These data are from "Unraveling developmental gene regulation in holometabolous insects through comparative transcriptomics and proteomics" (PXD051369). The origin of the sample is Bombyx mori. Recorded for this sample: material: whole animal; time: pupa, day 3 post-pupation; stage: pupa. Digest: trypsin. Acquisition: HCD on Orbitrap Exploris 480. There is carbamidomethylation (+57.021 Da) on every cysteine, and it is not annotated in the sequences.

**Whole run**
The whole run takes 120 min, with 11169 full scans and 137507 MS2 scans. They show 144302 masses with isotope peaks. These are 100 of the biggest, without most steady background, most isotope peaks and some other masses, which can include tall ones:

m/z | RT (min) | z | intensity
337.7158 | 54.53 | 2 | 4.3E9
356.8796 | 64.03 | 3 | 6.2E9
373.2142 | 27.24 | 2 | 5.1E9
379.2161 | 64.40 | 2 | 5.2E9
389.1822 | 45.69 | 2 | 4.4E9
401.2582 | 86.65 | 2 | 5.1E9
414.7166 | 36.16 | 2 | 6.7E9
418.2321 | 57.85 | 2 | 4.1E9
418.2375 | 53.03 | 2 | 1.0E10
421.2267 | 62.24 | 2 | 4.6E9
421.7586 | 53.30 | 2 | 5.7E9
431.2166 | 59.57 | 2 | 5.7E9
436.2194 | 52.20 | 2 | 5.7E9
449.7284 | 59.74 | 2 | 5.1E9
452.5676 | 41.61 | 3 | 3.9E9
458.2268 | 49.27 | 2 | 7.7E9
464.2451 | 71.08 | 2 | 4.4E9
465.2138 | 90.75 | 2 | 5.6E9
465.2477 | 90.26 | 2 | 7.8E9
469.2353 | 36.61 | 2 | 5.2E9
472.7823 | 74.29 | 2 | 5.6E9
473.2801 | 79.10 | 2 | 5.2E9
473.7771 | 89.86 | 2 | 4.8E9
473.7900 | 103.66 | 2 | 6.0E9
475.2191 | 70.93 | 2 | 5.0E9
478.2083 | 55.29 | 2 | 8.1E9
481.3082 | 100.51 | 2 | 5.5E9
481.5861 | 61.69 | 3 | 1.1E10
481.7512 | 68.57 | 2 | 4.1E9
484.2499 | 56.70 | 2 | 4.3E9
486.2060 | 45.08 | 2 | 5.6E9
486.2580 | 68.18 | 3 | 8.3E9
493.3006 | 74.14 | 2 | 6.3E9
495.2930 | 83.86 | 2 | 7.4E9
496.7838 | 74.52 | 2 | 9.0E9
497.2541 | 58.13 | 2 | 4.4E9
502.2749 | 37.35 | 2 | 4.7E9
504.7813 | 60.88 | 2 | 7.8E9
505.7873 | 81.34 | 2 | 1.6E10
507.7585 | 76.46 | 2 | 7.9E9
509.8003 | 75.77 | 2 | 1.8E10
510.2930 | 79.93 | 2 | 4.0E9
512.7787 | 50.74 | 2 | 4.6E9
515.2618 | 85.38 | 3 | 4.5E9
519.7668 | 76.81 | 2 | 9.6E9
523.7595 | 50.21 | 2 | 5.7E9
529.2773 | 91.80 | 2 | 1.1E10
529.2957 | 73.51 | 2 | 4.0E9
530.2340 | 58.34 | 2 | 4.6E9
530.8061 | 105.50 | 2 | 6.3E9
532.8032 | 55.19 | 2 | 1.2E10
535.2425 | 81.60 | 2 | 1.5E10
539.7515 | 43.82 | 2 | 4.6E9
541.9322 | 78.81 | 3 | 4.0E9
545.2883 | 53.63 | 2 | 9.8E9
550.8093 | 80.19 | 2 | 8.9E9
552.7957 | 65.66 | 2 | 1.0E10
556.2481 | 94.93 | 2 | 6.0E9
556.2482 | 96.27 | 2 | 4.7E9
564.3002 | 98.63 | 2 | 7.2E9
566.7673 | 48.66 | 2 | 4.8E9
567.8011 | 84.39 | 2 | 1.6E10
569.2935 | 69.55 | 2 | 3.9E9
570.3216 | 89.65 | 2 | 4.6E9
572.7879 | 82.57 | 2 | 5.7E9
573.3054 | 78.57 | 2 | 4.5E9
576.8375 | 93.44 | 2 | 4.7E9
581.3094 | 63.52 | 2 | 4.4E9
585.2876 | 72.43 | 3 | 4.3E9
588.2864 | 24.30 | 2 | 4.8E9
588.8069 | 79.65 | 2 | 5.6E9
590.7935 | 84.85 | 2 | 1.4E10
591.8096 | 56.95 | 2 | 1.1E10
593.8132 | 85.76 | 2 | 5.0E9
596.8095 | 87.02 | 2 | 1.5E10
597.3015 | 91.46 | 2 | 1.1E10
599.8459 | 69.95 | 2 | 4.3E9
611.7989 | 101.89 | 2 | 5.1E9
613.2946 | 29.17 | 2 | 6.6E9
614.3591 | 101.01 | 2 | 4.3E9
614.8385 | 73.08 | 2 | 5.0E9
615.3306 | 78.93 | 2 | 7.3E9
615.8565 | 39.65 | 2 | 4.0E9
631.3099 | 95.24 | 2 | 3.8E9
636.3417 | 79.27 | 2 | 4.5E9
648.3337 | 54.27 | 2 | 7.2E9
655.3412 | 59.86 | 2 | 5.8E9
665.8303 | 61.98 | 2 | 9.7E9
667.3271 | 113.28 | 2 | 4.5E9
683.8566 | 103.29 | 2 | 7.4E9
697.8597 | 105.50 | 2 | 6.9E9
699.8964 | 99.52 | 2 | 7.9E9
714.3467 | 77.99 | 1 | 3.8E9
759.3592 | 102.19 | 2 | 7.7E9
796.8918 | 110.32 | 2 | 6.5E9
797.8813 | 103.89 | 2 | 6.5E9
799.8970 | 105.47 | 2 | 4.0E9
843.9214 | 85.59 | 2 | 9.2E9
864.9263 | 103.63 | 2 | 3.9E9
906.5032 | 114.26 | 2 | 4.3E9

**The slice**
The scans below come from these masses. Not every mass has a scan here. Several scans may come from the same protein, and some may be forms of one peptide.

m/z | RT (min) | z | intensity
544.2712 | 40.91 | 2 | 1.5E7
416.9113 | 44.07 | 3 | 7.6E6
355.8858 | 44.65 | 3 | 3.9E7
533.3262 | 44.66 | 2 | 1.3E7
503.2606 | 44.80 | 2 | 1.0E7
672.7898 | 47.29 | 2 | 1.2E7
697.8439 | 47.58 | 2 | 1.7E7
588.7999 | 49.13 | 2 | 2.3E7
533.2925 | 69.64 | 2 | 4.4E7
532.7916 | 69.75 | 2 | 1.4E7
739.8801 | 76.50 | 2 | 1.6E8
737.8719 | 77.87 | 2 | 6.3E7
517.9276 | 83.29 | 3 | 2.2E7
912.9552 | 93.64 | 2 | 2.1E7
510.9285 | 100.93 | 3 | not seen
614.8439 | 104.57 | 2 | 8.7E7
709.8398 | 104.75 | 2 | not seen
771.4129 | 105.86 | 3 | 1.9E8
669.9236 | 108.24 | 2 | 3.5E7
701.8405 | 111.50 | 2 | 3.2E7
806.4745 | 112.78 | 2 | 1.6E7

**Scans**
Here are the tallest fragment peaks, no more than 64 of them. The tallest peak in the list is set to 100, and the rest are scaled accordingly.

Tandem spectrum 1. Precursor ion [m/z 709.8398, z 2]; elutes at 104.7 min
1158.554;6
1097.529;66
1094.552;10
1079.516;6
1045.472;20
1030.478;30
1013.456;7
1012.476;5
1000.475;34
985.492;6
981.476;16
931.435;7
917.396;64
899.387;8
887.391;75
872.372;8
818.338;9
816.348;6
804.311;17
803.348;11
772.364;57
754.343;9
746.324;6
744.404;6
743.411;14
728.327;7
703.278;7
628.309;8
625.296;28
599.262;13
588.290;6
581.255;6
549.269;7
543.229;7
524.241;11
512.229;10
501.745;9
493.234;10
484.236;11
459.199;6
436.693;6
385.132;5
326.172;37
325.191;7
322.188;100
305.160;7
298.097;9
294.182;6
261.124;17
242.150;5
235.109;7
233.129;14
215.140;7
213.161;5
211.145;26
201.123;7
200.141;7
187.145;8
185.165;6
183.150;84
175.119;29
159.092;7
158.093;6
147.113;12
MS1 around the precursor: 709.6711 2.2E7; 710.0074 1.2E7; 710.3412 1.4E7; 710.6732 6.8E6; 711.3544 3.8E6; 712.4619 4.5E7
Putative peptide: YPINLDDFM[Oxidation]FK
Confidence in the match: strong
Other contenders: n/a
Protein: Uncharacterized protein (A0A8R2LV52)
Fragment annotation:
1158.554;6 y9
1097.529;66 ?
1094.552;10 y9-CH4SO
1079.516;6 ?
1045.472;20 y8
1030.478;30 ?
1013.456;7 ?
1012.476;5 ?
1000.475;34 ?
985.492;6 ?
981.476;16 y8-CH4SO
931.435;7 y7
917.396;64 ?
899.387;8 ?
887.391;75 ?
872.372;8 ?
818.338;9 y6
816.348;6 ?
804.311;17 ?
803.348;11 ?
772.364;57 ?
754.343;9 y6-CH4SO
746.324;6 ?
744.404;6 ?
743.411;14 ?
728.327;7 ?
703.278;7 ?
628.309;8 y10 2+
625.296;28 ?
599.262;13 ?
588.290;6 y4
581.255;6 ?
549.269;7 ?
543.229;7 ?
524.241;11 ?
512.229;10 ?
501.745;9 ?
493.234;10 ?
484.236;11 ?
459.199;6 ?
436.693;6 ?
385.132;5 ?
326.172;37 ?
325.191;7 ?
322.188;100 ?
305.160;7 ?
298.097;9 ?
294.182;6 y2
261.124;17 b2
242.150;5 ?
235.109;7 ?
233.129;14 a2
215.140;7 ?
213.161;5 ?
211.145;26 ?
201.123;7 ?
200.141;7 ?
187.145;8 ?
185.165;6 ?
183.150;84 ?
175.119;29 ?
159.092;7 ?
158.093;6 ?
147.113;12 y1
Likely interfering peptide: ITCHSFGNLPLDFTSDFR (3+), giving 175.12: y1; 215.14: b2; 322.19: y2; 512.23: b4; 599.26: b5; 625.30: y5; 772.36: y6; 803.35: b7; 887.39: y7; 917.40: b8; 1000.48: y8; 1030.48: b9; 1097.53: y9

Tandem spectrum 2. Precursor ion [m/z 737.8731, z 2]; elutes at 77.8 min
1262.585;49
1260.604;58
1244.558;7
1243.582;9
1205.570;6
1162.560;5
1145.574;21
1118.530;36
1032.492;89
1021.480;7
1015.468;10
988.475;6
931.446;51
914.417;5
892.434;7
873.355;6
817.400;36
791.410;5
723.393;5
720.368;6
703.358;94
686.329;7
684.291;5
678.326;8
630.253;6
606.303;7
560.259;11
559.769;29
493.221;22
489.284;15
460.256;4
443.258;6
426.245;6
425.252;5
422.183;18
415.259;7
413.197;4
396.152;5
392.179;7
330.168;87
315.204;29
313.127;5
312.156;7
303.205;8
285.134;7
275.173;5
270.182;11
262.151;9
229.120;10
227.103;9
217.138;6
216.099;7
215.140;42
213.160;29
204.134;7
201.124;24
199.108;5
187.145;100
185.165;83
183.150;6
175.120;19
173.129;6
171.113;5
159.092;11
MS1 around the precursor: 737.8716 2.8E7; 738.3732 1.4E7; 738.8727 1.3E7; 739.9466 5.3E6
Putative peptide: TLDITNNPLACSR
Confidence in the match: very strong
Other contenders: n/a
Protein: Uncharacterized protein (A0A8R2LV52)
Fragment annotation:
1262.585;49 ?
1260.604;58 y11
1244.558;7 ?
1243.582;9 y11-NH3
1205.570;6 ?
1162.560;5 ?
1145.574;21 y10
1118.530;36 ?
1032.492;89 y9
1021.480;7 ?
1015.468;10 y9-NH3
988.475;6 ?
931.446;51 y8
914.417;5 y8-NH3
892.434;7 ?
873.355;6 ?
817.400;36 y7
791.410;5 ?
723.393;5 ?
720.368;6 ?
703.358;94 y6
686.329;7 y6-NH3
684.291;5 ?
678.326;8 ?
630.253;6 ?
606.303;7 y5
560.259;11 ?
559.769;29 ?
493.221;22 y4
489.284;15 ?
460.256;4 ?
443.258;6 ?
426.245;6 ?
425.252;5 ?
422.183;18 y3
415.259;7 ?
413.197;4 ?
396.152;5 ?
392.179;7 ?
330.168;87 b3
315.204;29 ?
313.127;5 ?
312.156;7 b3-H2O
303.205;8 ?
285.134;7 ?
275.173;5 ?
270.182;11 ?
262.151;9 y2
229.120;10 int LD
227.103;9 ?
217.138;6 ?
216.099;7 int TN
215.140;42 b2
213.160;29 ?
204.134;7 ?
201.124;24 int LD-CO
199.108;5 ?
187.145;100 a2
185.165;83 ?
183.150;6 ?
175.120;19 y1
173.129;6 ?
171.113;5 ?
159.092;11 ?

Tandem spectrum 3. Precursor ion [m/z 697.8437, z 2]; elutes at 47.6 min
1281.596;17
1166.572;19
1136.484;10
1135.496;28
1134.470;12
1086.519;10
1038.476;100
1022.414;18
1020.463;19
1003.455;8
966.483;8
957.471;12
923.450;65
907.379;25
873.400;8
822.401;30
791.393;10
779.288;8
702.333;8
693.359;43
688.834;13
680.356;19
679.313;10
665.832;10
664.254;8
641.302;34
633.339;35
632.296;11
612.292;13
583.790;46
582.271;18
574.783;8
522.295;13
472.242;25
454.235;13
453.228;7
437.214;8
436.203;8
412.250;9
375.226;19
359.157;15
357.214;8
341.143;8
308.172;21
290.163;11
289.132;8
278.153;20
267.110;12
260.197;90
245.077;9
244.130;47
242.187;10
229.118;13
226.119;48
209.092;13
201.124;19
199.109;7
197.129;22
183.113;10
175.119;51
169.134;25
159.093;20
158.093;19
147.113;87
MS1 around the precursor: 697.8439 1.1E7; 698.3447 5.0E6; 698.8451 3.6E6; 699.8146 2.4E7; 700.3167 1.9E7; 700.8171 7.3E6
Putative peptide: IDKDTEGNFDLK
Confidence in the match: very strong
Other contenders: n/a
Protein: Uncharacterized protein (A0A8R2LV52)
Fragment annotation:
1281.596;17 y11
1166.572;19 y10
1136.484;10 ?
1135.496;28 b10
1134.470;12 ?
1086.519;10 ?
1038.476;100 y9
1022.414;18 ?
1020.463;19 b9
1003.455;8 ?
966.483;8 ?
957.471;12 ?
923.450;65 y8
907.379;25 ?
873.400;8 b8
822.401;30 y7
791.393;10 ?
779.288;8 ?
702.333;8 b6
693.359;43 y6
688.834;13 parent-H2O 2+
680.356;19 ?
679.313;10 ?
665.832;10 ?
664.254;8 ?
641.302;34 y11 2+
633.339;35 ?
632.296;11 y11-H2O 2+
612.292;13 ?
583.790;46 y10 2+
582.271;18 ?
574.783;8 y10-H2O 2+
522.295;13 y4
472.242;25 b4
454.235;13 b4-H2O
453.228;7 y8-H2O 2+
437.214;8 ?
436.203;8 ?
412.250;9 ?
375.226;19 y3
359.157;15 int DKD
357.214;8 b3
341.143;8 ?
308.172;21 ?
290.163;11 ?
289.132;8 ?
278.153;20 ?
267.110;12 ?
260.197;90 y2
245.077;9 ?
244.130;47 int DK
242.187;10 y2-H2O
229.118;13 b2
226.119;48 ?
209.092;13 ?
201.124;19 a2
199.109;7 ?
197.129;22 ?
183.113;10 ?
175.119;51 ?
169.134;25 ?
159.093;20 ?
158.093;19 ?
147.113;87 y1

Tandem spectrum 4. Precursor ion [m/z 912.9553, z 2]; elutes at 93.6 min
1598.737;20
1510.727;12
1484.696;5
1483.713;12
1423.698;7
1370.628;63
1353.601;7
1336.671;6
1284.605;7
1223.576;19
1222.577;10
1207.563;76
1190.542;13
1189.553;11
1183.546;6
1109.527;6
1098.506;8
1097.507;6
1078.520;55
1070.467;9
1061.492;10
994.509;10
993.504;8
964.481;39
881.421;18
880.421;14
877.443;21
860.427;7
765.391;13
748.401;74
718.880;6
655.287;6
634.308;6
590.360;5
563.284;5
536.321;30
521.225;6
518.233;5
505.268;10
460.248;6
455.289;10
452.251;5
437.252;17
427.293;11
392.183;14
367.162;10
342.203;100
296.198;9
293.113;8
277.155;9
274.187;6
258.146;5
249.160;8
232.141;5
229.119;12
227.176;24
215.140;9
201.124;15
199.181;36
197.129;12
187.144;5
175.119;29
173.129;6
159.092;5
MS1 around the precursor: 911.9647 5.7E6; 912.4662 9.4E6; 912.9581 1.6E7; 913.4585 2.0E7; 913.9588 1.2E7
Putative peptide: LLDLYENSEPDVYVR
Confidence in the match: very strong
Other contenders: n/a
Protein: Uncharacterized protein (A0A8R2LV52)
Fragment annotation:
1598.737;20 y13
1510.727;12 ?
1484.696;5 ?
1483.713;12 y12
1423.698;7 ?
1370.628;63 y11
1353.601;7 y11-NH3
1336.671;6 ?
1284.605;7 ?
1223.576;19 ?
1222.577;10 ?
1207.563;76 y10
1190.542;13 y10-NH3
1189.553;11 y10-H2O
1183.546;6 ?
1109.527;6 ?
1098.506;8 ?
1097.507;6 ?
1078.520;55 y9
1070.467;9 ?
1061.492;10 y9-NH3
994.509;10 ?
993.504;8 ?
964.481;39 y8
881.421;18 ?
880.421;14 ?
877.443;21 y7
860.427;7 ?
765.391;13 ?
748.401;74 y6
718.880;6 ?
655.287;6 ?
634.308;6 ?
590.360;5 ?
563.284;5 ?
536.321;30 y4
521.225;6 int DLYE
518.233;5 ?
505.268;10 int LDLY
460.248;6 ?
455.289;10 b4
452.251;5 ?
437.252;17 y3
427.293;11 a4
392.183;14 int DLY
367.162;10 ?
342.203;100 b3
296.198;9 ?
293.113;8 int YE
277.155;9 int LY
274.187;6 y2
258.146;5 ?
249.160;8 int LY-CO
232.141;5 ?
229.119;12 int LD
227.176;24 b2
215.140;9 ?
201.124;15 int LD-CO
199.181;36 a2
197.129;12 ?
187.144;5 ?
175.119;29 y1
173.129;6 ?
159.092;5 ?

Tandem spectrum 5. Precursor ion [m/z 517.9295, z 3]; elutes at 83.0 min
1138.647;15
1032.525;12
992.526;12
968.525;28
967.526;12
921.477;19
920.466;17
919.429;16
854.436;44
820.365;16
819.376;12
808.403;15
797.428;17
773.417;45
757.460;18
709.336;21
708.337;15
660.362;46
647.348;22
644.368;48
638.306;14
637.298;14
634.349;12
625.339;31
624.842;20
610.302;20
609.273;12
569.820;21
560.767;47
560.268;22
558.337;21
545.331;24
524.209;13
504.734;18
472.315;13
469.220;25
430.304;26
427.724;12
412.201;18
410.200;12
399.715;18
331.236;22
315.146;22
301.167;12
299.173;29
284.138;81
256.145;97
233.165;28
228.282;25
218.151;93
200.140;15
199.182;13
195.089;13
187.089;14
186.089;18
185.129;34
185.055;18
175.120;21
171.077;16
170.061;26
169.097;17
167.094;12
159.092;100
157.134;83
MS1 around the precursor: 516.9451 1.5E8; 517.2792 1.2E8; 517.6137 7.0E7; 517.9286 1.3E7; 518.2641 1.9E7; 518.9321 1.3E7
Putative peptide: unidentified

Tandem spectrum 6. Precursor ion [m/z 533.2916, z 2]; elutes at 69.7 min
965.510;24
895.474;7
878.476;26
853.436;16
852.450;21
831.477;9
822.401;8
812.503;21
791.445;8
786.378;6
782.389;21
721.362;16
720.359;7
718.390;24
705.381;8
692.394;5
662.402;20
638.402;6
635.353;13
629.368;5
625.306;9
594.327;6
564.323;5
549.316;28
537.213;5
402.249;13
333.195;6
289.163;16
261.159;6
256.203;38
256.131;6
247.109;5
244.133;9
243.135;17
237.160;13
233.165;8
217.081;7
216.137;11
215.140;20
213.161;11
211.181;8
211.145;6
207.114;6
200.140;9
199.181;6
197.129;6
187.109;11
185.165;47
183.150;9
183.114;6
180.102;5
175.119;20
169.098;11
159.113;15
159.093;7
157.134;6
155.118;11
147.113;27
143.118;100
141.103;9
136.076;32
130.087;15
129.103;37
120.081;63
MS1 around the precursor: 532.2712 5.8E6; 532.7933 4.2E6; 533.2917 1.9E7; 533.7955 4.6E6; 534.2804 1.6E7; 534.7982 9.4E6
Putative peptide: VSSELFIGGR via the M+1 peak
Confidence in the match: very strong
Other contenders: n/a
Protein: Ig-like domain-containing protein (A0A8R2DJ77)
Fragment annotation:
965.510;24 y9
895.474;7 ?
878.476;26 y8
853.436;16 ?
852.450;21 ?
831.477;9 ?
822.401;8 ?
812.503;21 ?
791.445;8 y7
786.378;6 ?
782.389;21 ?
721.362;16 ?
720.359;7 ?
718.390;24 ?
705.381;8 ?
692.394;5 ?
662.402;20 y6
638.402;6 ?
635.353;13 ?
629.368;5 ?
625.306;9 ?
594.327;6 ?
564.323;5 ?
549.316;28 y5
537.213;5 ?
402.249;13 y4
333.195;6 ?
289.163;16 y3
261.159;6 ?
256.203;38 ?
256.131;6 b3-H2O
247.109;5 ?
244.133;9 ?
243.135;17 ?
237.160;13 ?
233.165;8 ?
217.081;7 ?
216.137;11 ?
215.140;20 ?
213.161;11 ?
211.181;8 ?
211.145;6 ?
207.114;6 ?
200.140;9 ?
199.181;6 ?
197.129;6 ?
187.109;11 b2
185.165;47 ?
183.150;9 ?
183.114;6 ?
180.102;5 ?
175.119;20 y1
169.098;11 b2-H2O
159.113;15 a2
159.093;7 ?
157.134;6 ?
155.118;11 ?
147.113;27 ?
143.118;100 ?
141.103;9 ?
136.076;32 ?
130.087;15 ?
129.103;37 ?
120.081;63 Imm-F

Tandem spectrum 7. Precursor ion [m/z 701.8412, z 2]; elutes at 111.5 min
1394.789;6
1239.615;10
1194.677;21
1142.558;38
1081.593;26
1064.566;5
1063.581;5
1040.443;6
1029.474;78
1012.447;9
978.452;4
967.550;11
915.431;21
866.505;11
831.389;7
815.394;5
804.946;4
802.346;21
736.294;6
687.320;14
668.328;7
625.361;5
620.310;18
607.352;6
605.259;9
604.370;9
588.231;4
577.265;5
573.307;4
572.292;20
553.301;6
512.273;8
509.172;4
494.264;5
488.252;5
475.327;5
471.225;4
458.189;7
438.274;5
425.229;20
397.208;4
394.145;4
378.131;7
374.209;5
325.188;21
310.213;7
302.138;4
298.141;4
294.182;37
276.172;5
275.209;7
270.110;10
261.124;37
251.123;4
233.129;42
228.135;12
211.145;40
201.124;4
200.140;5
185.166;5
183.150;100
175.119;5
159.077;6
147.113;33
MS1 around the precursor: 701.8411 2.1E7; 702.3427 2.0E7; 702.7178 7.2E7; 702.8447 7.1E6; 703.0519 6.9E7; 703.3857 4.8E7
Relative to scan 1, this peptide measures about 16.00 Da lighter. Recurring here: that scan's b2, y1 and y2. Shifted by that mass: scan 1's y4 to 572.29, y6 to 802.35, y7 to 915.43, y8 to 1029.47, y9 to 1142.56.
Putative peptide: YPINLDDFMFK
Confidence in the match: very strong
Other contenders: n/a
Protein: Uncharacterized protein (A0A8R2LV52)
Fragment annotation:
1394.789;6 ?
1239.615;10 y10
1194.677;21 ?
1142.558;38 y9
1081.593;26 ?
1064.566;5 ?
1063.581;5 ?
1040.443;6 ?
1029.474;78 y8
1012.447;9 y8-NH3
978.452;4 b8
967.550;11 ?
915.431;21 y7
866.505;11 ?
831.389;7 b7
815.394;5 ?
804.946;4 ?
802.346;21 y6
736.294;6 ?
687.320;14 y5
668.328;7 int PINLDD
625.361;5 ?
620.310;18 y10 2+
607.352;6 ?
605.259;9 ?
604.370;9 ?
588.231;4 ?
577.265;5 ?
573.307;4 ?
572.292;20 y4
553.301;6 int PINLD
512.273;8 ?
509.172;4 int DDFM
494.264;5 ?
488.252;5 b4
475.327;5 ?
471.225;4 b4-NH3
458.189;7 int NLDD
438.274;5 int PINL
425.229;20 ?
397.208;4 ?
394.145;4 int DFM
378.131;7 int DDF
374.209;5 b3
325.188;21 int PIN
310.213;7 ?
302.138;4 ?
298.141;4 ?
294.182;37 y2
276.172;5 y2-H2O
275.209;7 ?
270.110;10 ?
261.124;37 b2
251.123;4 ?
233.129;42 a2
228.135;12 int IN
211.145;40 int PI
201.124;4 ?
200.140;5 int IN-CO
185.166;5 ?
183.150;100 int PI-CO
175.119;5 ?
159.077;6 ?
147.113;33 y1
Likely interfering peptide: GTEPIVDSIINTYVETVKK (3+), giving 159.08: b2; 275.21: y2; 475.33: y4; 604.37: y5; 866.51: y7; 967.55: y8; 1081.59: y9; 1194.68: y10; 1394.79: y12

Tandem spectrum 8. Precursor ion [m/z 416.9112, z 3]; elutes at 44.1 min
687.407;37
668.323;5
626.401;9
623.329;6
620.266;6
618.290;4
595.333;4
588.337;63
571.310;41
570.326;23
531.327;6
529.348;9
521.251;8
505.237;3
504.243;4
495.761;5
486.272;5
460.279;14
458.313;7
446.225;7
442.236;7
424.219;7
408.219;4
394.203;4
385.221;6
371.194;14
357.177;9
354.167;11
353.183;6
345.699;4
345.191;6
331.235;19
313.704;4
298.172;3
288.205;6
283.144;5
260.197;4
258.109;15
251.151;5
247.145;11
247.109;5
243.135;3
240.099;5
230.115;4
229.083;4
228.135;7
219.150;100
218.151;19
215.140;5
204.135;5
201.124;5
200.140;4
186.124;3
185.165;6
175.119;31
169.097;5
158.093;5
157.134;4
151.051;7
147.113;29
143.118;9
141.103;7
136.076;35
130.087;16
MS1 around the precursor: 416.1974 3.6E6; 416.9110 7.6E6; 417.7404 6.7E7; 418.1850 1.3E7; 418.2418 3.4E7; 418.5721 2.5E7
Putative peptide: RLDTHPALIGR
Confidence in the match: strong
Other contenders: n/a
Protein: U3 small nucleolar RNA-associated protein 11 (732986, Q1HPT7)
Fragment annotation:
687.407;37 ?
668.323;5 ?
626.401;9 y6
623.329;6 b5
620.266;6 ?
618.290;4 ?
595.333;4 a5
588.337;63 ?
571.310;41 ?
570.326;23 ?
531.327;6 ?
529.348;9 y5
521.251;8 ?
505.237;3 ?
504.243;4 ?
495.761;5 ?
486.272;5 b4
460.279;14 ?
458.313;7 y4
446.225;7 ?
442.236;7 ?
424.219;7 ?
408.219;4 ?
394.203;4 ?
385.221;6 b3
371.194;14 ?
357.177;9 ?
354.167;11 ?
353.183;6 ?
345.699;4 ?
345.191;6 ?
331.235;19 ?
313.704;4 y6 2+
298.172;3 ?
288.205;6 ?
283.144;5 ?
260.197;4 ?
258.109;15 ?
251.151;5 ?
247.145;11 ?
247.109;5 ?
243.135;3 ?
240.099;5 ?
230.115;4 ?
229.083;4 ?
228.135;7 ?
219.150;100 ?
218.151;19 ?
215.140;5 ?
204.135;5 ?
201.124;5 ?
200.140;4 ?
186.124;3 ?
185.165;6 ?
175.119;31 y1
169.097;5 ?
158.093;5 y1-NH3
157.134;4 ?
151.051;7 ?
147.113;29 ?
143.118;9 ?
141.103;7 ?
136.076;35 ?
130.087;16 ?

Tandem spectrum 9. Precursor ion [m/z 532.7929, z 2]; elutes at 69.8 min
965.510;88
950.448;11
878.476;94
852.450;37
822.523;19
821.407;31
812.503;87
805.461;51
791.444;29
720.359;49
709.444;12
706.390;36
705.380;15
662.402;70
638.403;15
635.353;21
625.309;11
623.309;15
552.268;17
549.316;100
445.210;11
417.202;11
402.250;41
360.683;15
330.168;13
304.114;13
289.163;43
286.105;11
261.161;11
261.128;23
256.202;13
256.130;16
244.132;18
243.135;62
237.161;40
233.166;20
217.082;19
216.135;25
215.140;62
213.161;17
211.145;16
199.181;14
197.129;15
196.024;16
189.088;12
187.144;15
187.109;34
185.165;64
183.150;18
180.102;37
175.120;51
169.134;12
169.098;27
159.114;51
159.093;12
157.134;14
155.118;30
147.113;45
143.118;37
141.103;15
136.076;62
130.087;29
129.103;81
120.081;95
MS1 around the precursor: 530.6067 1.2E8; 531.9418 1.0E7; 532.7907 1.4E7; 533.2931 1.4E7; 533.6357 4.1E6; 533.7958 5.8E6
Putative peptide: VSSELFIGGR
Confidence in the match: very strong
Other contenders: n/a
Protein: Ig-like domain-containing protein (A0A8R2DJ77)
Fragment annotation:
965.510;88 y9
950.448;11 ?
878.476;94 y8
852.450;37 ?
822.523;19 ?
821.407;31 ?
812.503;87 ?
805.461;51 ?
791.444;29 y7
720.359;49 ?
709.444;12 ?
706.390;36 ?
705.380;15 ?
662.402;70 y6
638.403;15 ?
635.353;21 ?
625.309;11 ?
623.309;15 ?
552.268;17 ?
549.316;100 y5
445.210;11 ?
417.202;11 int SSEL
402.250;41 y4
360.683;15 ?
330.168;13 int SEL
304.114;13 int SSE
289.163;43 y3
286.105;11 int SSE-H2O
261.161;11 ?
261.128;23 ?
256.202;13 ?
256.130;16 b3-H2O
244.132;18 ?
243.135;62 ?
237.161;40 ?
233.166;20 ?
217.082;19 ?
216.135;25 ?
215.140;62 ?
213.161;17 ?
211.145;16 ?
199.181;14 ?
197.129;15 ?
196.024;16 ?
189.088;12 ?
187.144;15 ?
187.109;34 b2
185.165;64 ?
183.150;18 ?
180.102;37 ?
175.120;51 y1
169.134;12 ?
169.098;27 b2-H2O
159.114;51 a2
159.093;12 ?
157.134;14 ?
155.118;30 ?
147.113;45 ?
143.118;37 ?
141.103;15 ?
136.076;62 ?
130.087;29 ?
129.103;81 ?
120.081;95 Imm-F

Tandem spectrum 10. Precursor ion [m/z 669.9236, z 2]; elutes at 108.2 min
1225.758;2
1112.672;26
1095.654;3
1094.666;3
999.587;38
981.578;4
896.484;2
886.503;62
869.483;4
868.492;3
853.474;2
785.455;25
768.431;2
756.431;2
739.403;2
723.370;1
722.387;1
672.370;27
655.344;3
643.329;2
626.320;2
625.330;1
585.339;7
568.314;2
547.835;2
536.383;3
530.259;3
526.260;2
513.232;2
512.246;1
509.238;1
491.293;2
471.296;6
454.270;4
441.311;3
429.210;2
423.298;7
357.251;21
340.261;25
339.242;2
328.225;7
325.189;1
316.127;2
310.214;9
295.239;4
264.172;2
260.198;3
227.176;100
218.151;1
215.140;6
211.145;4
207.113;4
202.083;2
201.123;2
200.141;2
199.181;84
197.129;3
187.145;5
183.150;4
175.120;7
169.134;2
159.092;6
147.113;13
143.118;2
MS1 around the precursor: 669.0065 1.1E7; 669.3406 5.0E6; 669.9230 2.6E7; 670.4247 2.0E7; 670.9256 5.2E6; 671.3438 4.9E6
Putative peptide: LLLLTLSNNPLK
Confidence in the match: very strong
Other contenders: n/a
Protein: Uncharacterized protein (A0A8R2LV52)
Fragment annotation:
1225.758;2 y11
1112.672;26 y10
1095.654;3 y10-NH3
1094.666;3 y10-H2O
999.587;38 y9
981.578;4 y9-H2O
896.484;2 ?
886.503;62 y8
869.483;4 y8-NH3
868.492;3 y8-H2O
853.474;2 ?
785.455;25 y7
768.431;2 y7-NH3
756.431;2 ?
739.403;2 ?
723.370;1 ?
722.387;1 ?
672.370;27 y6
655.344;3 y6-NH3
643.329;2 ?
626.320;2 ?
625.330;1 ?
585.339;7 y5
568.314;2 y5-NH3
547.835;2 y10-H2O 2+
536.383;3 b5-H2O
530.259;3 ?
526.260;2 ?
513.232;2 ?
512.246;1 ?
509.238;1 ?
491.293;2 y9-H2O 2+
471.296;6 y4
454.270;4 y4-NH3
441.311;3 int LLLT
429.210;2 int LSNN
423.298;7 ?
357.251;21 y3
340.261;25 b3
339.242;2 y3-H2O
328.225;7 int LLT
325.189;1 int NPL
316.127;2 int SNN
310.214;9 int LLT-H2O
295.239;4 ?
264.172;2 ?
260.198;3 y2
227.176;100 b2
218.151;1 ?
215.140;6 int LT
211.145;4 int PL
207.113;4 ?
202.083;2 int SN
201.123;2 int LS
200.141;2 ?
199.181;84 a2
197.129;3 int LT-H2O
187.145;5 int LT-CO
183.150;4 int PL-CO
175.120;7 ?
169.134;2 ?
159.092;6 ?
147.113;13 y1
143.118;2 ?

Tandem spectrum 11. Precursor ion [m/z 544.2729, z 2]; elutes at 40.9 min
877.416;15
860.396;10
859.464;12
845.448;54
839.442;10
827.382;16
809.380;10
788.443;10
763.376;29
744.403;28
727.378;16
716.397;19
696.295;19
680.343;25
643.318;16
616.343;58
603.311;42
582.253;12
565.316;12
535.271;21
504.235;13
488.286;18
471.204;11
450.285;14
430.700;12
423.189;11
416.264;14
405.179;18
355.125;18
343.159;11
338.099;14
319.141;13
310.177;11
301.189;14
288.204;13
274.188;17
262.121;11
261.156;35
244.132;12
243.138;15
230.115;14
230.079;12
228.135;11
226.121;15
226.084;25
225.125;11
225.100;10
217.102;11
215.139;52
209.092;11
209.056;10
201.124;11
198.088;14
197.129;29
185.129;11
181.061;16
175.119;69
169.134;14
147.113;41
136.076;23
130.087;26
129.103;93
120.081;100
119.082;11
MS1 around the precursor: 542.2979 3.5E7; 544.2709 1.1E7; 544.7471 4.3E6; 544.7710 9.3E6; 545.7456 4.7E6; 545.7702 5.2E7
Putative peptide: QNELDNLNK
Confidence in the match: very strong
Other contenders: n/a
Protein: Uncharacterized protein (A0A8R2LV52)
Fragment annotation:
877.416;15 ?
860.396;10 ?
859.464;12 ?
845.448;54 ?
839.442;10 ?
827.382;16 ?
809.380;10 b7-H2O
788.443;10 ?
763.376;29 ?
744.403;28 ?
727.378;16 ?
716.397;19 y6
696.295;19 b6-H2O
680.343;25 ?
643.318;16 ?
616.343;58 ?
603.311;42 y5
582.253;12 b5-H2O
565.316;12 ?
535.271;21 parent-H2O 2+
504.235;13 ?
488.286;18 y4
471.204;11 ?
450.285;14 ?
430.700;12 ?
423.189;11 ?
416.264;14 ?
405.179;18 ?
355.125;18 b3-NH3
343.159;11 int LDN
338.099;14 ?
319.141;13 ?
310.177;11 ?
301.189;14 ?
288.204;13 ?
274.188;17 ?
262.121;11 ?
261.156;35 y2
244.132;12 y2-NH3
243.138;15 ?
230.115;14 ?
230.079;12 ?
228.135;11 ?
226.121;15 ?
226.084;25 b2-NH3
225.125;11 ?
225.100;10 b2-H2O
217.102;11 ?
215.139;52 ?
209.092;11 ?
209.056;10 ?
201.124;11 ?
198.088;14 ?
197.129;29 ?
185.129;11 ?
181.061;16 ?
175.119;69 ?
169.134;14 ?
147.113;41 y1
136.076;23 ?
130.087;26 y1-NH3
129.103;93 y1-H2O
120.081;100 ?
119.082;11 ?

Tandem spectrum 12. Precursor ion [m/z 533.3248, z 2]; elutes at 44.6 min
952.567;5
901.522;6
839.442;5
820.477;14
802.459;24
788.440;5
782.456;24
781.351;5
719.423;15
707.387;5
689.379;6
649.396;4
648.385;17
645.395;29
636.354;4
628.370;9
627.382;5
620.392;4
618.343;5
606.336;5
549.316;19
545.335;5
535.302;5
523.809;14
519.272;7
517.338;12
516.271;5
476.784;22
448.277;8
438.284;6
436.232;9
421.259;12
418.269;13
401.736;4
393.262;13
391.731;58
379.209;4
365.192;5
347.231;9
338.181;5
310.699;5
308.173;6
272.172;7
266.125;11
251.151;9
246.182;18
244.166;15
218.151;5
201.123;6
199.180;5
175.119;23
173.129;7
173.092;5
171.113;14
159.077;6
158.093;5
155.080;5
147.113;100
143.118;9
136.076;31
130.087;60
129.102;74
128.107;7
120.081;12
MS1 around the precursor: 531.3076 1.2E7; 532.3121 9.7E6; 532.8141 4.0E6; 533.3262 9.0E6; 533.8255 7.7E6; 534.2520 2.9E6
Putative peptide: LGLHQVATVK
Confidence in the match: very strong
Other contenders: n/a
Protein: Uncharacterized protein (A0A8R2LV52)
Fragment annotation:
952.567;5 y9
901.522;6 b9-H2O
839.442;5 ?
820.477;14 b8
802.459;24 b8-H2O
788.440;5 ?
782.456;24 y7
781.351;5 ?
719.423;15 b7
707.387;5 ?
689.379;6 ?
649.396;4 ?
648.385;17 b6
645.395;29 y6
636.354;4 ?
628.370;9 y6-NH3
627.382;5 y6-H2O
620.392;4 a6
618.343;5 ?
606.336;5 ?
549.316;19 b5
545.335;5 ?
535.302;5 ?
523.809;14 ?
519.272;7 ?
517.338;12 y5
516.271;5 ?
476.784;22 y9 2+
448.277;8 y8 2+
438.284;6 ?
436.232;9 int GLHQ
421.259;12 b4
418.269;13 y4
401.736;4 b8-H2O 2+
393.262;13 a4
391.731;58 y7 2+
379.209;4 int LHQ
365.192;5 int HQV
347.231;9 y3
338.181;5 ?
310.699;5 ?
308.173;6 int GLH
272.172;7 ?
266.125;11 int HQ
251.151;9 int LH
246.182;18 y2
244.166;15 ?
218.151;5 ?
201.123;6 int TV
199.180;5 ?
175.119;23 ?
173.129;7 int TV-CO
173.092;5 int AT
171.113;14 b2
159.077;6 ?
158.093;5 ?
155.080;5 ?
147.113;100 y1
143.118;9 a2
136.076;31 ?
130.087;60 y1-NH3
129.102;74 y1-H2O
128.107;7 ?
120.081;12 ?

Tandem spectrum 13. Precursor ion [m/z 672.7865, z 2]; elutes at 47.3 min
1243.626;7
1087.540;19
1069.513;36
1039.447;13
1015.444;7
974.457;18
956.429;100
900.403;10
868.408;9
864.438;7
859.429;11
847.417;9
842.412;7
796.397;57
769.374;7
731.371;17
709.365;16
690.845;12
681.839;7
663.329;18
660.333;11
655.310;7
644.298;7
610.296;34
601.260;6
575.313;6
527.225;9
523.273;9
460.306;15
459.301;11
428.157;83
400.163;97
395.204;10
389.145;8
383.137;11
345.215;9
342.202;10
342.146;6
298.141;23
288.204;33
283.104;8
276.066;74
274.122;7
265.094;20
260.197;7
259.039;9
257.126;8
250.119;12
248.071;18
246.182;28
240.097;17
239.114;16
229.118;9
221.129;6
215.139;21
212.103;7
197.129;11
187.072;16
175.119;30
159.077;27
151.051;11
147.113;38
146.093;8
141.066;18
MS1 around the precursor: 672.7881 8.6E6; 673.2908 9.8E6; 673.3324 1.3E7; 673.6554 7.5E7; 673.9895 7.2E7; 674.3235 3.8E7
Putative peptide: DCICSVSQGYR
Confidence in the match: very strong
Other contenders: n/a
Protein: Uncharacterized protein (A0A8R2LV52)
Fragment annotation:
1243.626;7 ?
1087.540;19 ?
1069.513;36 y9
1039.447;13 ?
1015.444;7 ?
974.457;18 ?
956.429;100 y8
900.403;10 ?
868.408;9 ?
864.438;7 ?
859.429;11 ?
847.417;9 ?
842.412;7 ?
796.397;57 y7
769.374;7 ?
731.371;17 ?
709.365;16 y6
690.845;12 ?
681.839;7 ?
663.329;18 ?
660.333;11 ?
655.310;7 ?
644.298;7 ?
610.296;34 y5
601.260;6 ?
575.313;6 ?
527.225;9 ?
523.273;9 ?
460.306;15 ?
459.301;11 ?
428.157;83 ?
400.163;97 ?
395.204;10 y3
389.145;8 ?
383.137;11 ?
345.215;9 ?
342.202;10 ?
342.146;6 ?
298.141;23 ?
288.204;33 ?
283.104;8 ?
276.066;74 b2
274.122;7 ?
265.094;20 ?
260.197;7 ?
259.039;9 ?
257.126;8 ?
250.119;12 ?
248.071;18 a2
246.182;28 ?
240.097;17 ?
239.114;16 ?
229.118;9 ?
221.129;6 ?
215.139;21 ?
212.103;7 ?
197.129;11 ?
187.072;16 ?
175.119;30 y1
159.077;27 ?
151.051;11 ?
147.113;38 ?
146.093;8 ?
141.066;18 ?

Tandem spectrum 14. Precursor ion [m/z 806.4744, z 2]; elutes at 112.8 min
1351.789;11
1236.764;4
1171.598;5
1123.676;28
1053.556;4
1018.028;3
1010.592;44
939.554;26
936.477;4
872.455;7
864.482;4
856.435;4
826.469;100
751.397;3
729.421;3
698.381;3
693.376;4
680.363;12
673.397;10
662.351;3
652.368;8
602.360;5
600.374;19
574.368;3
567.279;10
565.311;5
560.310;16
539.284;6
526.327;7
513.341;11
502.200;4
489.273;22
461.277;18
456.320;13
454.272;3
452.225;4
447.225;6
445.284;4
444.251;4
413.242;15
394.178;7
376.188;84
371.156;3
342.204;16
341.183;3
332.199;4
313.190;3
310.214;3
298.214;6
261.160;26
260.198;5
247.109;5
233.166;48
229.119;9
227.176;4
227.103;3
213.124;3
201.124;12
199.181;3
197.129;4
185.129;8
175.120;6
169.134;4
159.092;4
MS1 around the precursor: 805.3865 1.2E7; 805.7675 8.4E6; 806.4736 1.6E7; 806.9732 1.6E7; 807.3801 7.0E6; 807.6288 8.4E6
Putative peptide: FIDIIALPESGPVLK
Confidence in the match: very strong
Other contenders: n/a
Protein: Ig-like domain-containing protein (A0A8R2DJ77)
Fragment annotation:
1351.789;11 y13
1236.764;4 y12
1171.598;5 ?
1123.676;28 y11
1053.556;4 ?
1018.028;3 ?
1010.592;44 y10
939.554;26 y9
936.477;4 ?
872.455;7 ?
864.482;4 ?
856.435;4 ?
826.469;100 y8
751.397;3 ?
729.421;3 y7
698.381;3 ?
693.376;4 ?
680.363;12 ?
673.397;10 b6
662.351;3 ?
652.368;8 ?
602.360;5 b5
600.374;19 y6
574.368;3 ?
567.279;10 int PESGPV
565.311;5 ?
560.310;16 ?
539.284;6 ?
526.327;7 ?
513.341;11 y5
502.200;4 ?
489.273;22 b4
461.277;18 y9-H2O 2+
456.320;13 y4
454.272;3 ?
452.225;4 ?
447.225;6 ?
445.284;4 ?
444.251;4 ?
413.242;15 int DIIA
394.178;7 ?
376.188;84 b3
371.156;3 int PESG
342.204;16 int IDI
341.183;3 int SGPV
332.199;4 ?
313.190;3 ?
310.214;3 int PVL
298.214;6 int IIA
261.160;26 b2
260.198;5 y2
247.109;5 ?
233.166;48 a2
229.119;9 int ID
227.176;4 int II
227.103;3 int PE
213.124;3 ?
201.124;12 int ID-CO
199.181;3 int II-CO
197.129;4 int PV
185.129;8 int IA
175.120;6 ?
169.134;4 int PV-CO
159.092;4 ?
Likely interfering peptide: YTFMPSAMDFYQTSLRDPAFYQLYNR (4+), giving 175.12: y1; 452.23: y3; 565.31: y4; 693.38: y5; 856.44: y6; 1171.60: y9

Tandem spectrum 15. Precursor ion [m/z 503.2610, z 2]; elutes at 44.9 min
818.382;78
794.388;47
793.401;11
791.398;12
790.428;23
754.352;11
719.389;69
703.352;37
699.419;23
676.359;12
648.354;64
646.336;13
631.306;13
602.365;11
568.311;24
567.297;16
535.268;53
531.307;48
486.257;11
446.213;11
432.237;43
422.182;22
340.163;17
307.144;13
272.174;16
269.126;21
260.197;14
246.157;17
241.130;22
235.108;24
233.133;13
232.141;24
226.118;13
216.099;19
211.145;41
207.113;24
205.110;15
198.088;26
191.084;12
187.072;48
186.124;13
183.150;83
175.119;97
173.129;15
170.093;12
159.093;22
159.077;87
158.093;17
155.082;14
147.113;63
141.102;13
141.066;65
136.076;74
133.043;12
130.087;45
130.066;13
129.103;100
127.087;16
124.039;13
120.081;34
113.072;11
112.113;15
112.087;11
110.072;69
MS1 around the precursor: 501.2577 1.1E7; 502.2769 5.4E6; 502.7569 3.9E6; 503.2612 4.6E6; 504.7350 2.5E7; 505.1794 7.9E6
Putative peptide: GGTAALICSR
Confidence in the match: very strong
Other contenders: n/a
Protein: Ig-like domain-containing protein (A0A8R2DJ77)
Fragment annotation:
818.382;78 ?
794.388;47 ?
793.401;11 ?
791.398;12 ?
790.428;23 y7
754.352;11 ?
719.389;69 y6
703.352;37 ?
699.419;23 ?
676.359;12 ?
648.354;64 y5
646.336;13 ?
631.306;13 ?
602.365;11 ?
568.311;24 ?
567.297;16 ?
535.268;53 y4
531.307;48 ?
486.257;11 ?
446.213;11 ?
432.237;43 ?
422.182;22 y3
340.163;17 b5-H2O
307.144;13 ?
272.174;16 ?
269.126;21 b4-H2O
260.197;14 ?
246.157;17 ?
241.130;22 ?
235.108;24 ?
233.133;13 ?
232.141;24 ?
226.118;13 ?
216.099;19 b3
211.145;41 ?
207.113;24 ?
205.110;15 ?
198.088;26 b3-H2O
191.084;12 ?
187.072;48 ?
186.124;13 ?
183.150;83 ?
175.119;97 y1
173.129;15 ?
170.093;12 ?
159.093;22 ?
159.077;87 ?
158.093;17 y1-NH3
155.082;14 ?
147.113;63 ?
141.102;13 ?
141.066;65 ?
136.076;74 ?
133.043;12 Imm-C(cam)
130.087;45 ?
130.066;13 ?
129.103;100 ?
127.087;16 ?
124.039;13 ?
120.081;34 ?
113.072;11 ?
112.113;15 ?
112.087;11 Imm-R-NH3
110.072;69 ?

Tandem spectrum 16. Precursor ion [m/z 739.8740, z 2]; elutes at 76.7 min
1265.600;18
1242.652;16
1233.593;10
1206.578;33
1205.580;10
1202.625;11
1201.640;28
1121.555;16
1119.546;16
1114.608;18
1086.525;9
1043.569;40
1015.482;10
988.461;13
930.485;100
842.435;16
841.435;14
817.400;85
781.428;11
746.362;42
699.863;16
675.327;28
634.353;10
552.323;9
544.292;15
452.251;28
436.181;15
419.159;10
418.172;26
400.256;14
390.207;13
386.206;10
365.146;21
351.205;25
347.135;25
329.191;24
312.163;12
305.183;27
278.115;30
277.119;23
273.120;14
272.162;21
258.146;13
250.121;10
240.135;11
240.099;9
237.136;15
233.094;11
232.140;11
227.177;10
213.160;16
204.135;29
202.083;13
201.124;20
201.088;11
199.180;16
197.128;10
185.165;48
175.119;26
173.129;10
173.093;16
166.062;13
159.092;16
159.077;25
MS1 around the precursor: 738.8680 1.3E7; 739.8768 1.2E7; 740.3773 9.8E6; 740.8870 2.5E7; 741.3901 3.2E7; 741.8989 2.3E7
Putative peptide: YNSAIIAAMSQPGR
Confidence in the match: very strong
Other contenders: n/a
Protein: Uncharacterized protein (A0A8R2LV52)
Fragment annotation:
1265.600;18 ?
1242.652;16 ?
1233.593;10 ?
1206.578;33 ?
1205.580;10 ?
1202.625;11 ?
1201.640;28 y12
1121.555;16 ?
1119.546;16 ?
1114.608;18 y11
1086.525;9 ?
1043.569;40 y10
1015.482;10 ?
988.461;13 ?
930.485;100 y9
842.435;16 ?
841.435;14 ?
817.400;85 y8
781.428;11 ?
746.362;42 y7
699.863;16 ?
675.327;28 y6
634.353;10 ?
552.323;9 ?
544.292;15 ?
452.251;28 ?
436.181;15 b4
419.159;10 b4-NH3
418.172;26 b4-H2O
400.256;14 ?
390.207;13 ?
386.206;10 int NSAI
365.146;21 b3
351.205;25 ?
347.135;25 b3-H2O
329.191;24 y3
312.163;12 y3-NH3
305.183;27 ?
278.115;30 b2
277.119;23 ?
273.120;14 int NSA
272.162;21 int SAI
258.146;13 ?
250.121;10 a2
240.135;11 ?
240.099;9 ?
237.136;15 ?
233.094;11 ?
232.140;11 y2
227.177;10 int II
213.160;16 ?
204.135;29 ?
202.083;13 int NS
201.124;20 ?
201.088;11 ?
199.180;16 int II-CO
197.128;10 ?
185.165;48 ?
175.119;26 y1
173.129;10 ?
173.093;16 ?
166.062;13 ?
159.092;16 ?
159.077;25 int SA

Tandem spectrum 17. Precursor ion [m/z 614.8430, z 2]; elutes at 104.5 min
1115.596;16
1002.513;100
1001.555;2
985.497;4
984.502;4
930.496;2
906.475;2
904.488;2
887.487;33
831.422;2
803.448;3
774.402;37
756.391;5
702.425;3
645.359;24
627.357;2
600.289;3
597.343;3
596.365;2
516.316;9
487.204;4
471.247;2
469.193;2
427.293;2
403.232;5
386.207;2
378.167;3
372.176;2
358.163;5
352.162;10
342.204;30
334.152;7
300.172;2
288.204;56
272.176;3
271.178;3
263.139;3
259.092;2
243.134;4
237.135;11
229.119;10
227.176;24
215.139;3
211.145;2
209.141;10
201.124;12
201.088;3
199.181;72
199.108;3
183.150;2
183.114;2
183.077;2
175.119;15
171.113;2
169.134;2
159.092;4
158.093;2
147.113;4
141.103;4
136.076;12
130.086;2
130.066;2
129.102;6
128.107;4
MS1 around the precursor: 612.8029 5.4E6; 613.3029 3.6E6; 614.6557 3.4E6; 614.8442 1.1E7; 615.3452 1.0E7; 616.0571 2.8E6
Putative peptide: LLDLEELDLR
Confidence in the match: very strong
Other contenders: n/a
Protein: Uncharacterized protein (A0A8R2LV52)
Fragment annotation:
1115.596;16 y9
1002.513;100 y8
1001.555;2 ?
985.497;4 y8-H2O M+1
984.502;4 y8-H2O
930.496;2 ?
906.475;2 ?
904.488;2 ?
887.487;33 y7
831.422;2 ?
803.448;3 ?
774.402;37 y6
756.391;5 y6-H2O
702.425;3 ?
645.359;24 y5
627.357;2 ?
600.289;3 ?
597.343;3 ?
596.365;2 ?
516.316;9 y4
487.204;4 int DLEE
471.247;2 int LDLE
469.193;2 ?
427.293;2 ?
403.232;5 y3
386.207;2 y3-NH3
378.167;3 ?
372.176;2 int LEE
358.163;5 int DLE
352.162;10 ?
342.204;30 b3
334.152;7 ?
300.172;2 ?
288.204;56 y2
272.176;3 ?
271.178;3 y2-NH3
263.139;3 ?
259.092;2 int EE
243.134;4 int LE
237.135;11 ?
229.119;10 int LD
227.176;24 b2
215.139;3 int LE-CO
211.145;2 ?
209.141;10 ?
201.124;12 int LD-CO
201.088;3 ?
199.181;72 a2
199.108;3 ?
183.150;2 ?
183.114;2 ?
183.077;2 ?
175.119;15 y1
171.113;2 ?
169.134;2 ?
159.092;4 ?
158.093;2 y1-NH3
147.113;4 ?
141.103;4 ?
136.076;12 ?
130.086;2 ?
130.066;2 ?
129.102;6 ?
128.107;4 ?

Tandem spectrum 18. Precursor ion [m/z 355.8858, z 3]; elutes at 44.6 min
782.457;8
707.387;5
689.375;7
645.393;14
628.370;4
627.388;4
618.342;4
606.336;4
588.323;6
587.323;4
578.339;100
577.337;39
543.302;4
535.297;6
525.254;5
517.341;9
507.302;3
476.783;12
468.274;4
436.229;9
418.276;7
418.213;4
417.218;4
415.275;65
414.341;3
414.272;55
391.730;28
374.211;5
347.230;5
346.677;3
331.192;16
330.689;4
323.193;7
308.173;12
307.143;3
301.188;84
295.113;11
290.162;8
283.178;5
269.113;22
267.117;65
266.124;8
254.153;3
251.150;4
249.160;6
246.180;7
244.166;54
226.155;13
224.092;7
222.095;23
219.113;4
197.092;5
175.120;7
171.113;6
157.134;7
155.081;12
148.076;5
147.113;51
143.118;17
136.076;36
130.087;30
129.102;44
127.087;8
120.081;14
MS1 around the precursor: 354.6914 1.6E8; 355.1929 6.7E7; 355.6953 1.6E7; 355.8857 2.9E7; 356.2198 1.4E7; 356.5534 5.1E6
The same neutral mass as scan 12, in a different charge state and at about the same time. Recurring here: that scan's y1, y2, y3, y5, y6, y7, y7 2+ and y9 2+.
Putative peptide: LGLHQVATVK
Confidence in the match: very strong
Other contenders: n/a
Protein: Uncharacterized protein (A0A8R2LV52)
Fragment annotation:
782.457;8 y7
707.387;5 ?
689.375;7 ?
645.393;14 y6
628.370;4 y6-NH3
627.388;4 y6-H2O
618.342;4 ?
606.336;4 ?
588.323;6 ?
587.323;4 ?
578.339;100 ?
577.337;39 ?
543.302;4 ?
535.297;6 ?
525.254;5 ?
517.341;9 y5
507.302;3 ?
476.783;12 y9 2+
468.274;4 y9-NH3 2+
436.229;9 ?
418.276;7 ?
418.213;4 ?
417.218;4 ?
415.275;65 ?
414.341;3 ?
414.272;55 ?
391.730;28 y7 2+
374.211;5 ?
347.230;5 y3
346.677;3 ?
331.192;16 ?
330.689;4 ?
323.193;7 ?
308.173;12 ?
307.143;3 ?
301.188;84 ?
295.113;11 ?
290.162;8 ?
283.178;5 ?
269.113;22 ?
267.117;65 ?
266.124;8 ?
254.153;3 ?
251.150;4 ?
249.160;6 ?
246.180;7 y2
244.166;54 ?
226.155;13 ?
224.092;7 ?
222.095;23 ?
219.113;4 ?
197.092;5 ?
175.120;7 ?
171.113;6 b2
157.134;7 ?
155.081;12 ?
148.076;5 ?
147.113;51 y1
143.118;17 a2
136.076;36 ?
130.087;30 y1-NH3
129.102;44 y1-H2O
127.087;8 ?
120.081;14 ?

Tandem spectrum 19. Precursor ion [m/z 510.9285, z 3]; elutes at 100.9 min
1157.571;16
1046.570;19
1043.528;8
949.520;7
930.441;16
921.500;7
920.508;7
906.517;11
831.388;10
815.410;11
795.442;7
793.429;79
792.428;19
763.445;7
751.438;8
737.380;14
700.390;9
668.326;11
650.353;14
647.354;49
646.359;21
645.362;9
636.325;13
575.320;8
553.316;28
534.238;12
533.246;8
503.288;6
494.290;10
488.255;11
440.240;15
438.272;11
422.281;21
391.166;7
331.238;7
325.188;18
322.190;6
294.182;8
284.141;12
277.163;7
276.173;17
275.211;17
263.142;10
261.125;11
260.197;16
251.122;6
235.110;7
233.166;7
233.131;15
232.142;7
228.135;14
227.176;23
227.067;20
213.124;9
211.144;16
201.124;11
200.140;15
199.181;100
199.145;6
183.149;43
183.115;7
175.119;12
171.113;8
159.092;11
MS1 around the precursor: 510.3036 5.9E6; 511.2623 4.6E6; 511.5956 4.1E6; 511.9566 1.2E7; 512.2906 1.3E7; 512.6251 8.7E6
Against scan 7, this peptide measures about 128.10 Da heavier. Recurring here: scan 7's b2, b4 and b7. Shifted by that mass: scan 7's y1 to 275.21 (y2 here), y2 to 422.28 (y3 here), y4 to 700.39 (y5 here), y5 to 815.41 (y6 here), y6 to 930.44 (y7 here).
Putative peptide: YPINLDDFMFKK
Confidence in the match: very strong
Other contenders: n/a
Protein: Uncharacterized protein (A0A8R2LV52)
Fragment annotation:
1157.571;16 y9
1046.570;19 ?
1043.528;8 y8
949.520;7 ?
930.441;16 y7
921.500;7 ?
920.508;7 ?
906.517;11 ?
831.388;10 b7
815.410;11 y6
795.442;7 ?
793.429;79 ?
792.428;19 ?
763.445;7 ?
751.438;8 ?
737.380;14 ?
700.390;9 y5
668.326;11 ?
650.353;14 ?
647.354;49 ?
646.359;21 ?
645.362;9 ?
636.325;13 ?
575.320;8 ?
553.316;28 y4
534.238;12 ?
533.246;8 ?
503.288;6 ?
494.290;10 ?
488.255;11 b4
440.240;15 ?
438.272;11 ?
422.281;21 y3
391.166;7 ?
331.238;7 ?
325.188;18 ?
322.190;6 ?
294.182;8 ?
284.141;12 ?
277.163;7 y4 2+
276.173;17 ?
275.211;17 y2
263.142;10 ?
261.125;11 b2
260.197;16 ?
251.122;6 ?
235.110;7 ?
233.166;7 ?
233.131;15 a2
232.142;7 ?
228.135;14 ?
227.176;23 ?
227.067;20 ?
213.124;9 ?
211.144;16 ?
201.124;11 ?
200.140;15 ?
199.181;100 ?
199.145;6 ?
183.149;43 ?
183.115;7 ?
175.119;12 ?
171.113;8 ?
159.092;11 ?

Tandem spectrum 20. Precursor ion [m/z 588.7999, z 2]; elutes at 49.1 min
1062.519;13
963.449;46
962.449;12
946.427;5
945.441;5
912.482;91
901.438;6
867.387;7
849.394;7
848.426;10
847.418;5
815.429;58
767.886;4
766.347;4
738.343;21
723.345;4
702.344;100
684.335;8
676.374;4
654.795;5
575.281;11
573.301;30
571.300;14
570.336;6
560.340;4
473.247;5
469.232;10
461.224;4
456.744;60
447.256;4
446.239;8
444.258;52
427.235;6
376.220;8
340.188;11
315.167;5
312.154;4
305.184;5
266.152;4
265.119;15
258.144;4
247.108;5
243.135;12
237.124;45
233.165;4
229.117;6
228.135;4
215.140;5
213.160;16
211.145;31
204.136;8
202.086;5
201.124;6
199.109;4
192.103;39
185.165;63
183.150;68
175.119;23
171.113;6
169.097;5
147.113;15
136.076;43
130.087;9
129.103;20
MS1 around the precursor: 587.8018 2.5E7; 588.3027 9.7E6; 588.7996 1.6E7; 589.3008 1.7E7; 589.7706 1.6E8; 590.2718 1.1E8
Putative peptide: YTPLEEPATR
Confidence in the match: very strong
Other contenders: n/a
Protein: Ig-like domain-containing protein (A0A8R2DJ77)
Fragment annotation:
1062.519;13 ?
963.449;46 ?
962.449;12 ?
946.427;5 ?
945.441;5 ?
912.482;91 y8
901.438;6 b8
867.387;7 ?
849.394;7 ?
848.426;10 ?
847.418;5 ?
815.429;58 y7
767.886;4 ?
766.347;4 ?
738.343;21 ?
723.345;4 ?
702.344;100 y6
684.335;8 y6-H2O
676.374;4 ?
654.795;5 ?
575.281;11 ?
573.301;30 y5
571.300;14 ?
570.336;6 ?
560.340;4 ?
473.247;5 ?
469.232;10 int PLEE
461.224;4 ?
456.744;60 y8 2+
447.256;4 ?
446.239;8 ?
444.258;52 y4
427.235;6 y4-NH3
376.220;8 ?
340.188;11 int PLE
315.167;5 ?
312.154;4 ?
305.184;5 ?
266.152;4 ?
265.119;15 b2
258.144;4 ?
247.108;5 b2-H2O
243.135;12 int LE
237.124;45 a2
233.165;4 ?
229.117;6 ?
228.135;4 ?
215.140;5 int LE-CO
213.160;16 ?
211.145;31 int PL
204.136;8 ?
202.086;5 ?
201.124;6 ?
199.109;4 int TP
192.103;39 ?
185.165;63 ?
183.150;68 int PL-CO
175.119;23 y1
171.113;6 int TP-CO
169.097;5 int PA
147.113;15 ?
136.076;43 Imm-Y
130.087;9 ?
129.103;20 ?

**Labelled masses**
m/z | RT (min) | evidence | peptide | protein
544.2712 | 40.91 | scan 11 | QNELDNLNK | Uncharacterized protein (A0A8R2LV52)
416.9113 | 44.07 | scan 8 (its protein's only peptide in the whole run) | RLDTHPALIGR | U3 small nucleolar RNA-associated protein 11 (Q1HPT7) (rests on one peptide)
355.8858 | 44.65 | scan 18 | LGLHQVATVK | Uncharacterized protein (A0A8R2LV52)
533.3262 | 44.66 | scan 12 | LGLHQVATVK | Uncharacterized protein (A0A8R2LV52)
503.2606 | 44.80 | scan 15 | GGTAALICSR | Ig-like domain-containing protein (A0A8R2DJ77)
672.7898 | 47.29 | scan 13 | DCICSVSQGYR | Uncharacterized protein (A0A8R2LV52)
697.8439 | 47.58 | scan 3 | IDKDTEGNFDLK | Uncharacterized protein (A0A8R2LV52)
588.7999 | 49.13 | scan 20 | YTPLEEPATR | Ig-like domain-containing protein (A0A8R2DJ77)
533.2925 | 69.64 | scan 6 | VSSELFIGGR via the M+1 peak | Ig-like domain-containing protein (A0A8R2DJ77)
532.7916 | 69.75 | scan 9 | VSSELFIGGR | Ig-like domain-containing protein (A0A8R2DJ77)
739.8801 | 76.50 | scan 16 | YNSAIIAAMSQPGR | Uncharacterized protein (A0A8R2LV52)
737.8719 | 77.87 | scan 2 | TLDITNNPLACSR | Uncharacterized protein (A0A8R2LV52)
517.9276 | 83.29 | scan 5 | no label | -
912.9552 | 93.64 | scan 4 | LLDLYENSEPDVYVR | Uncharacterized protein (A0A8R2LV52)
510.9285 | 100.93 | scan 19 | YPINLDDFMFKK | Uncharacterized protein (A0A8R2LV52)
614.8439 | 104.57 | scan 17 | LLDLEELDLR | Uncharacterized protein (A0A8R2LV52)
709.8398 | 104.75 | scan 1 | YPINLDDFM[Oxidation]FK | Uncharacterized protein (A0A8R2LV52)
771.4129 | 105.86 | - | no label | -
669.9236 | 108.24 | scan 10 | LLLLTLSNNPLK | Uncharacterized protein (A0A8R2LV52)
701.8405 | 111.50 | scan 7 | YPINLDDFMFK | Uncharacterized protein (A0A8R2LV52)
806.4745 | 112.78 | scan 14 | FIDIIALPESGPVLK | Ig-like domain-containing protein (A0A8R2DJ77)

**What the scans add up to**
- Scans 1, 2, 3, 4, 7, 10, 11, 12, 13, 16, 17, 18 and 19: 11 peptides of Uncharacterized protein (A0A8R2LV52). These scans cover residues 62-72, 102-123, 167-178, 239-248, 526-534, 537-549, 620-631, 724-738 and 785-798 of its 855 residues.
- Scans 6, 9, 14, 15 and 20: 4 peptides of Ig-like domain-containing protein (A0A8R2DJ77). These scans cover residues 37-46, 68-77, 128-142 and 203-212 of its 299 residues.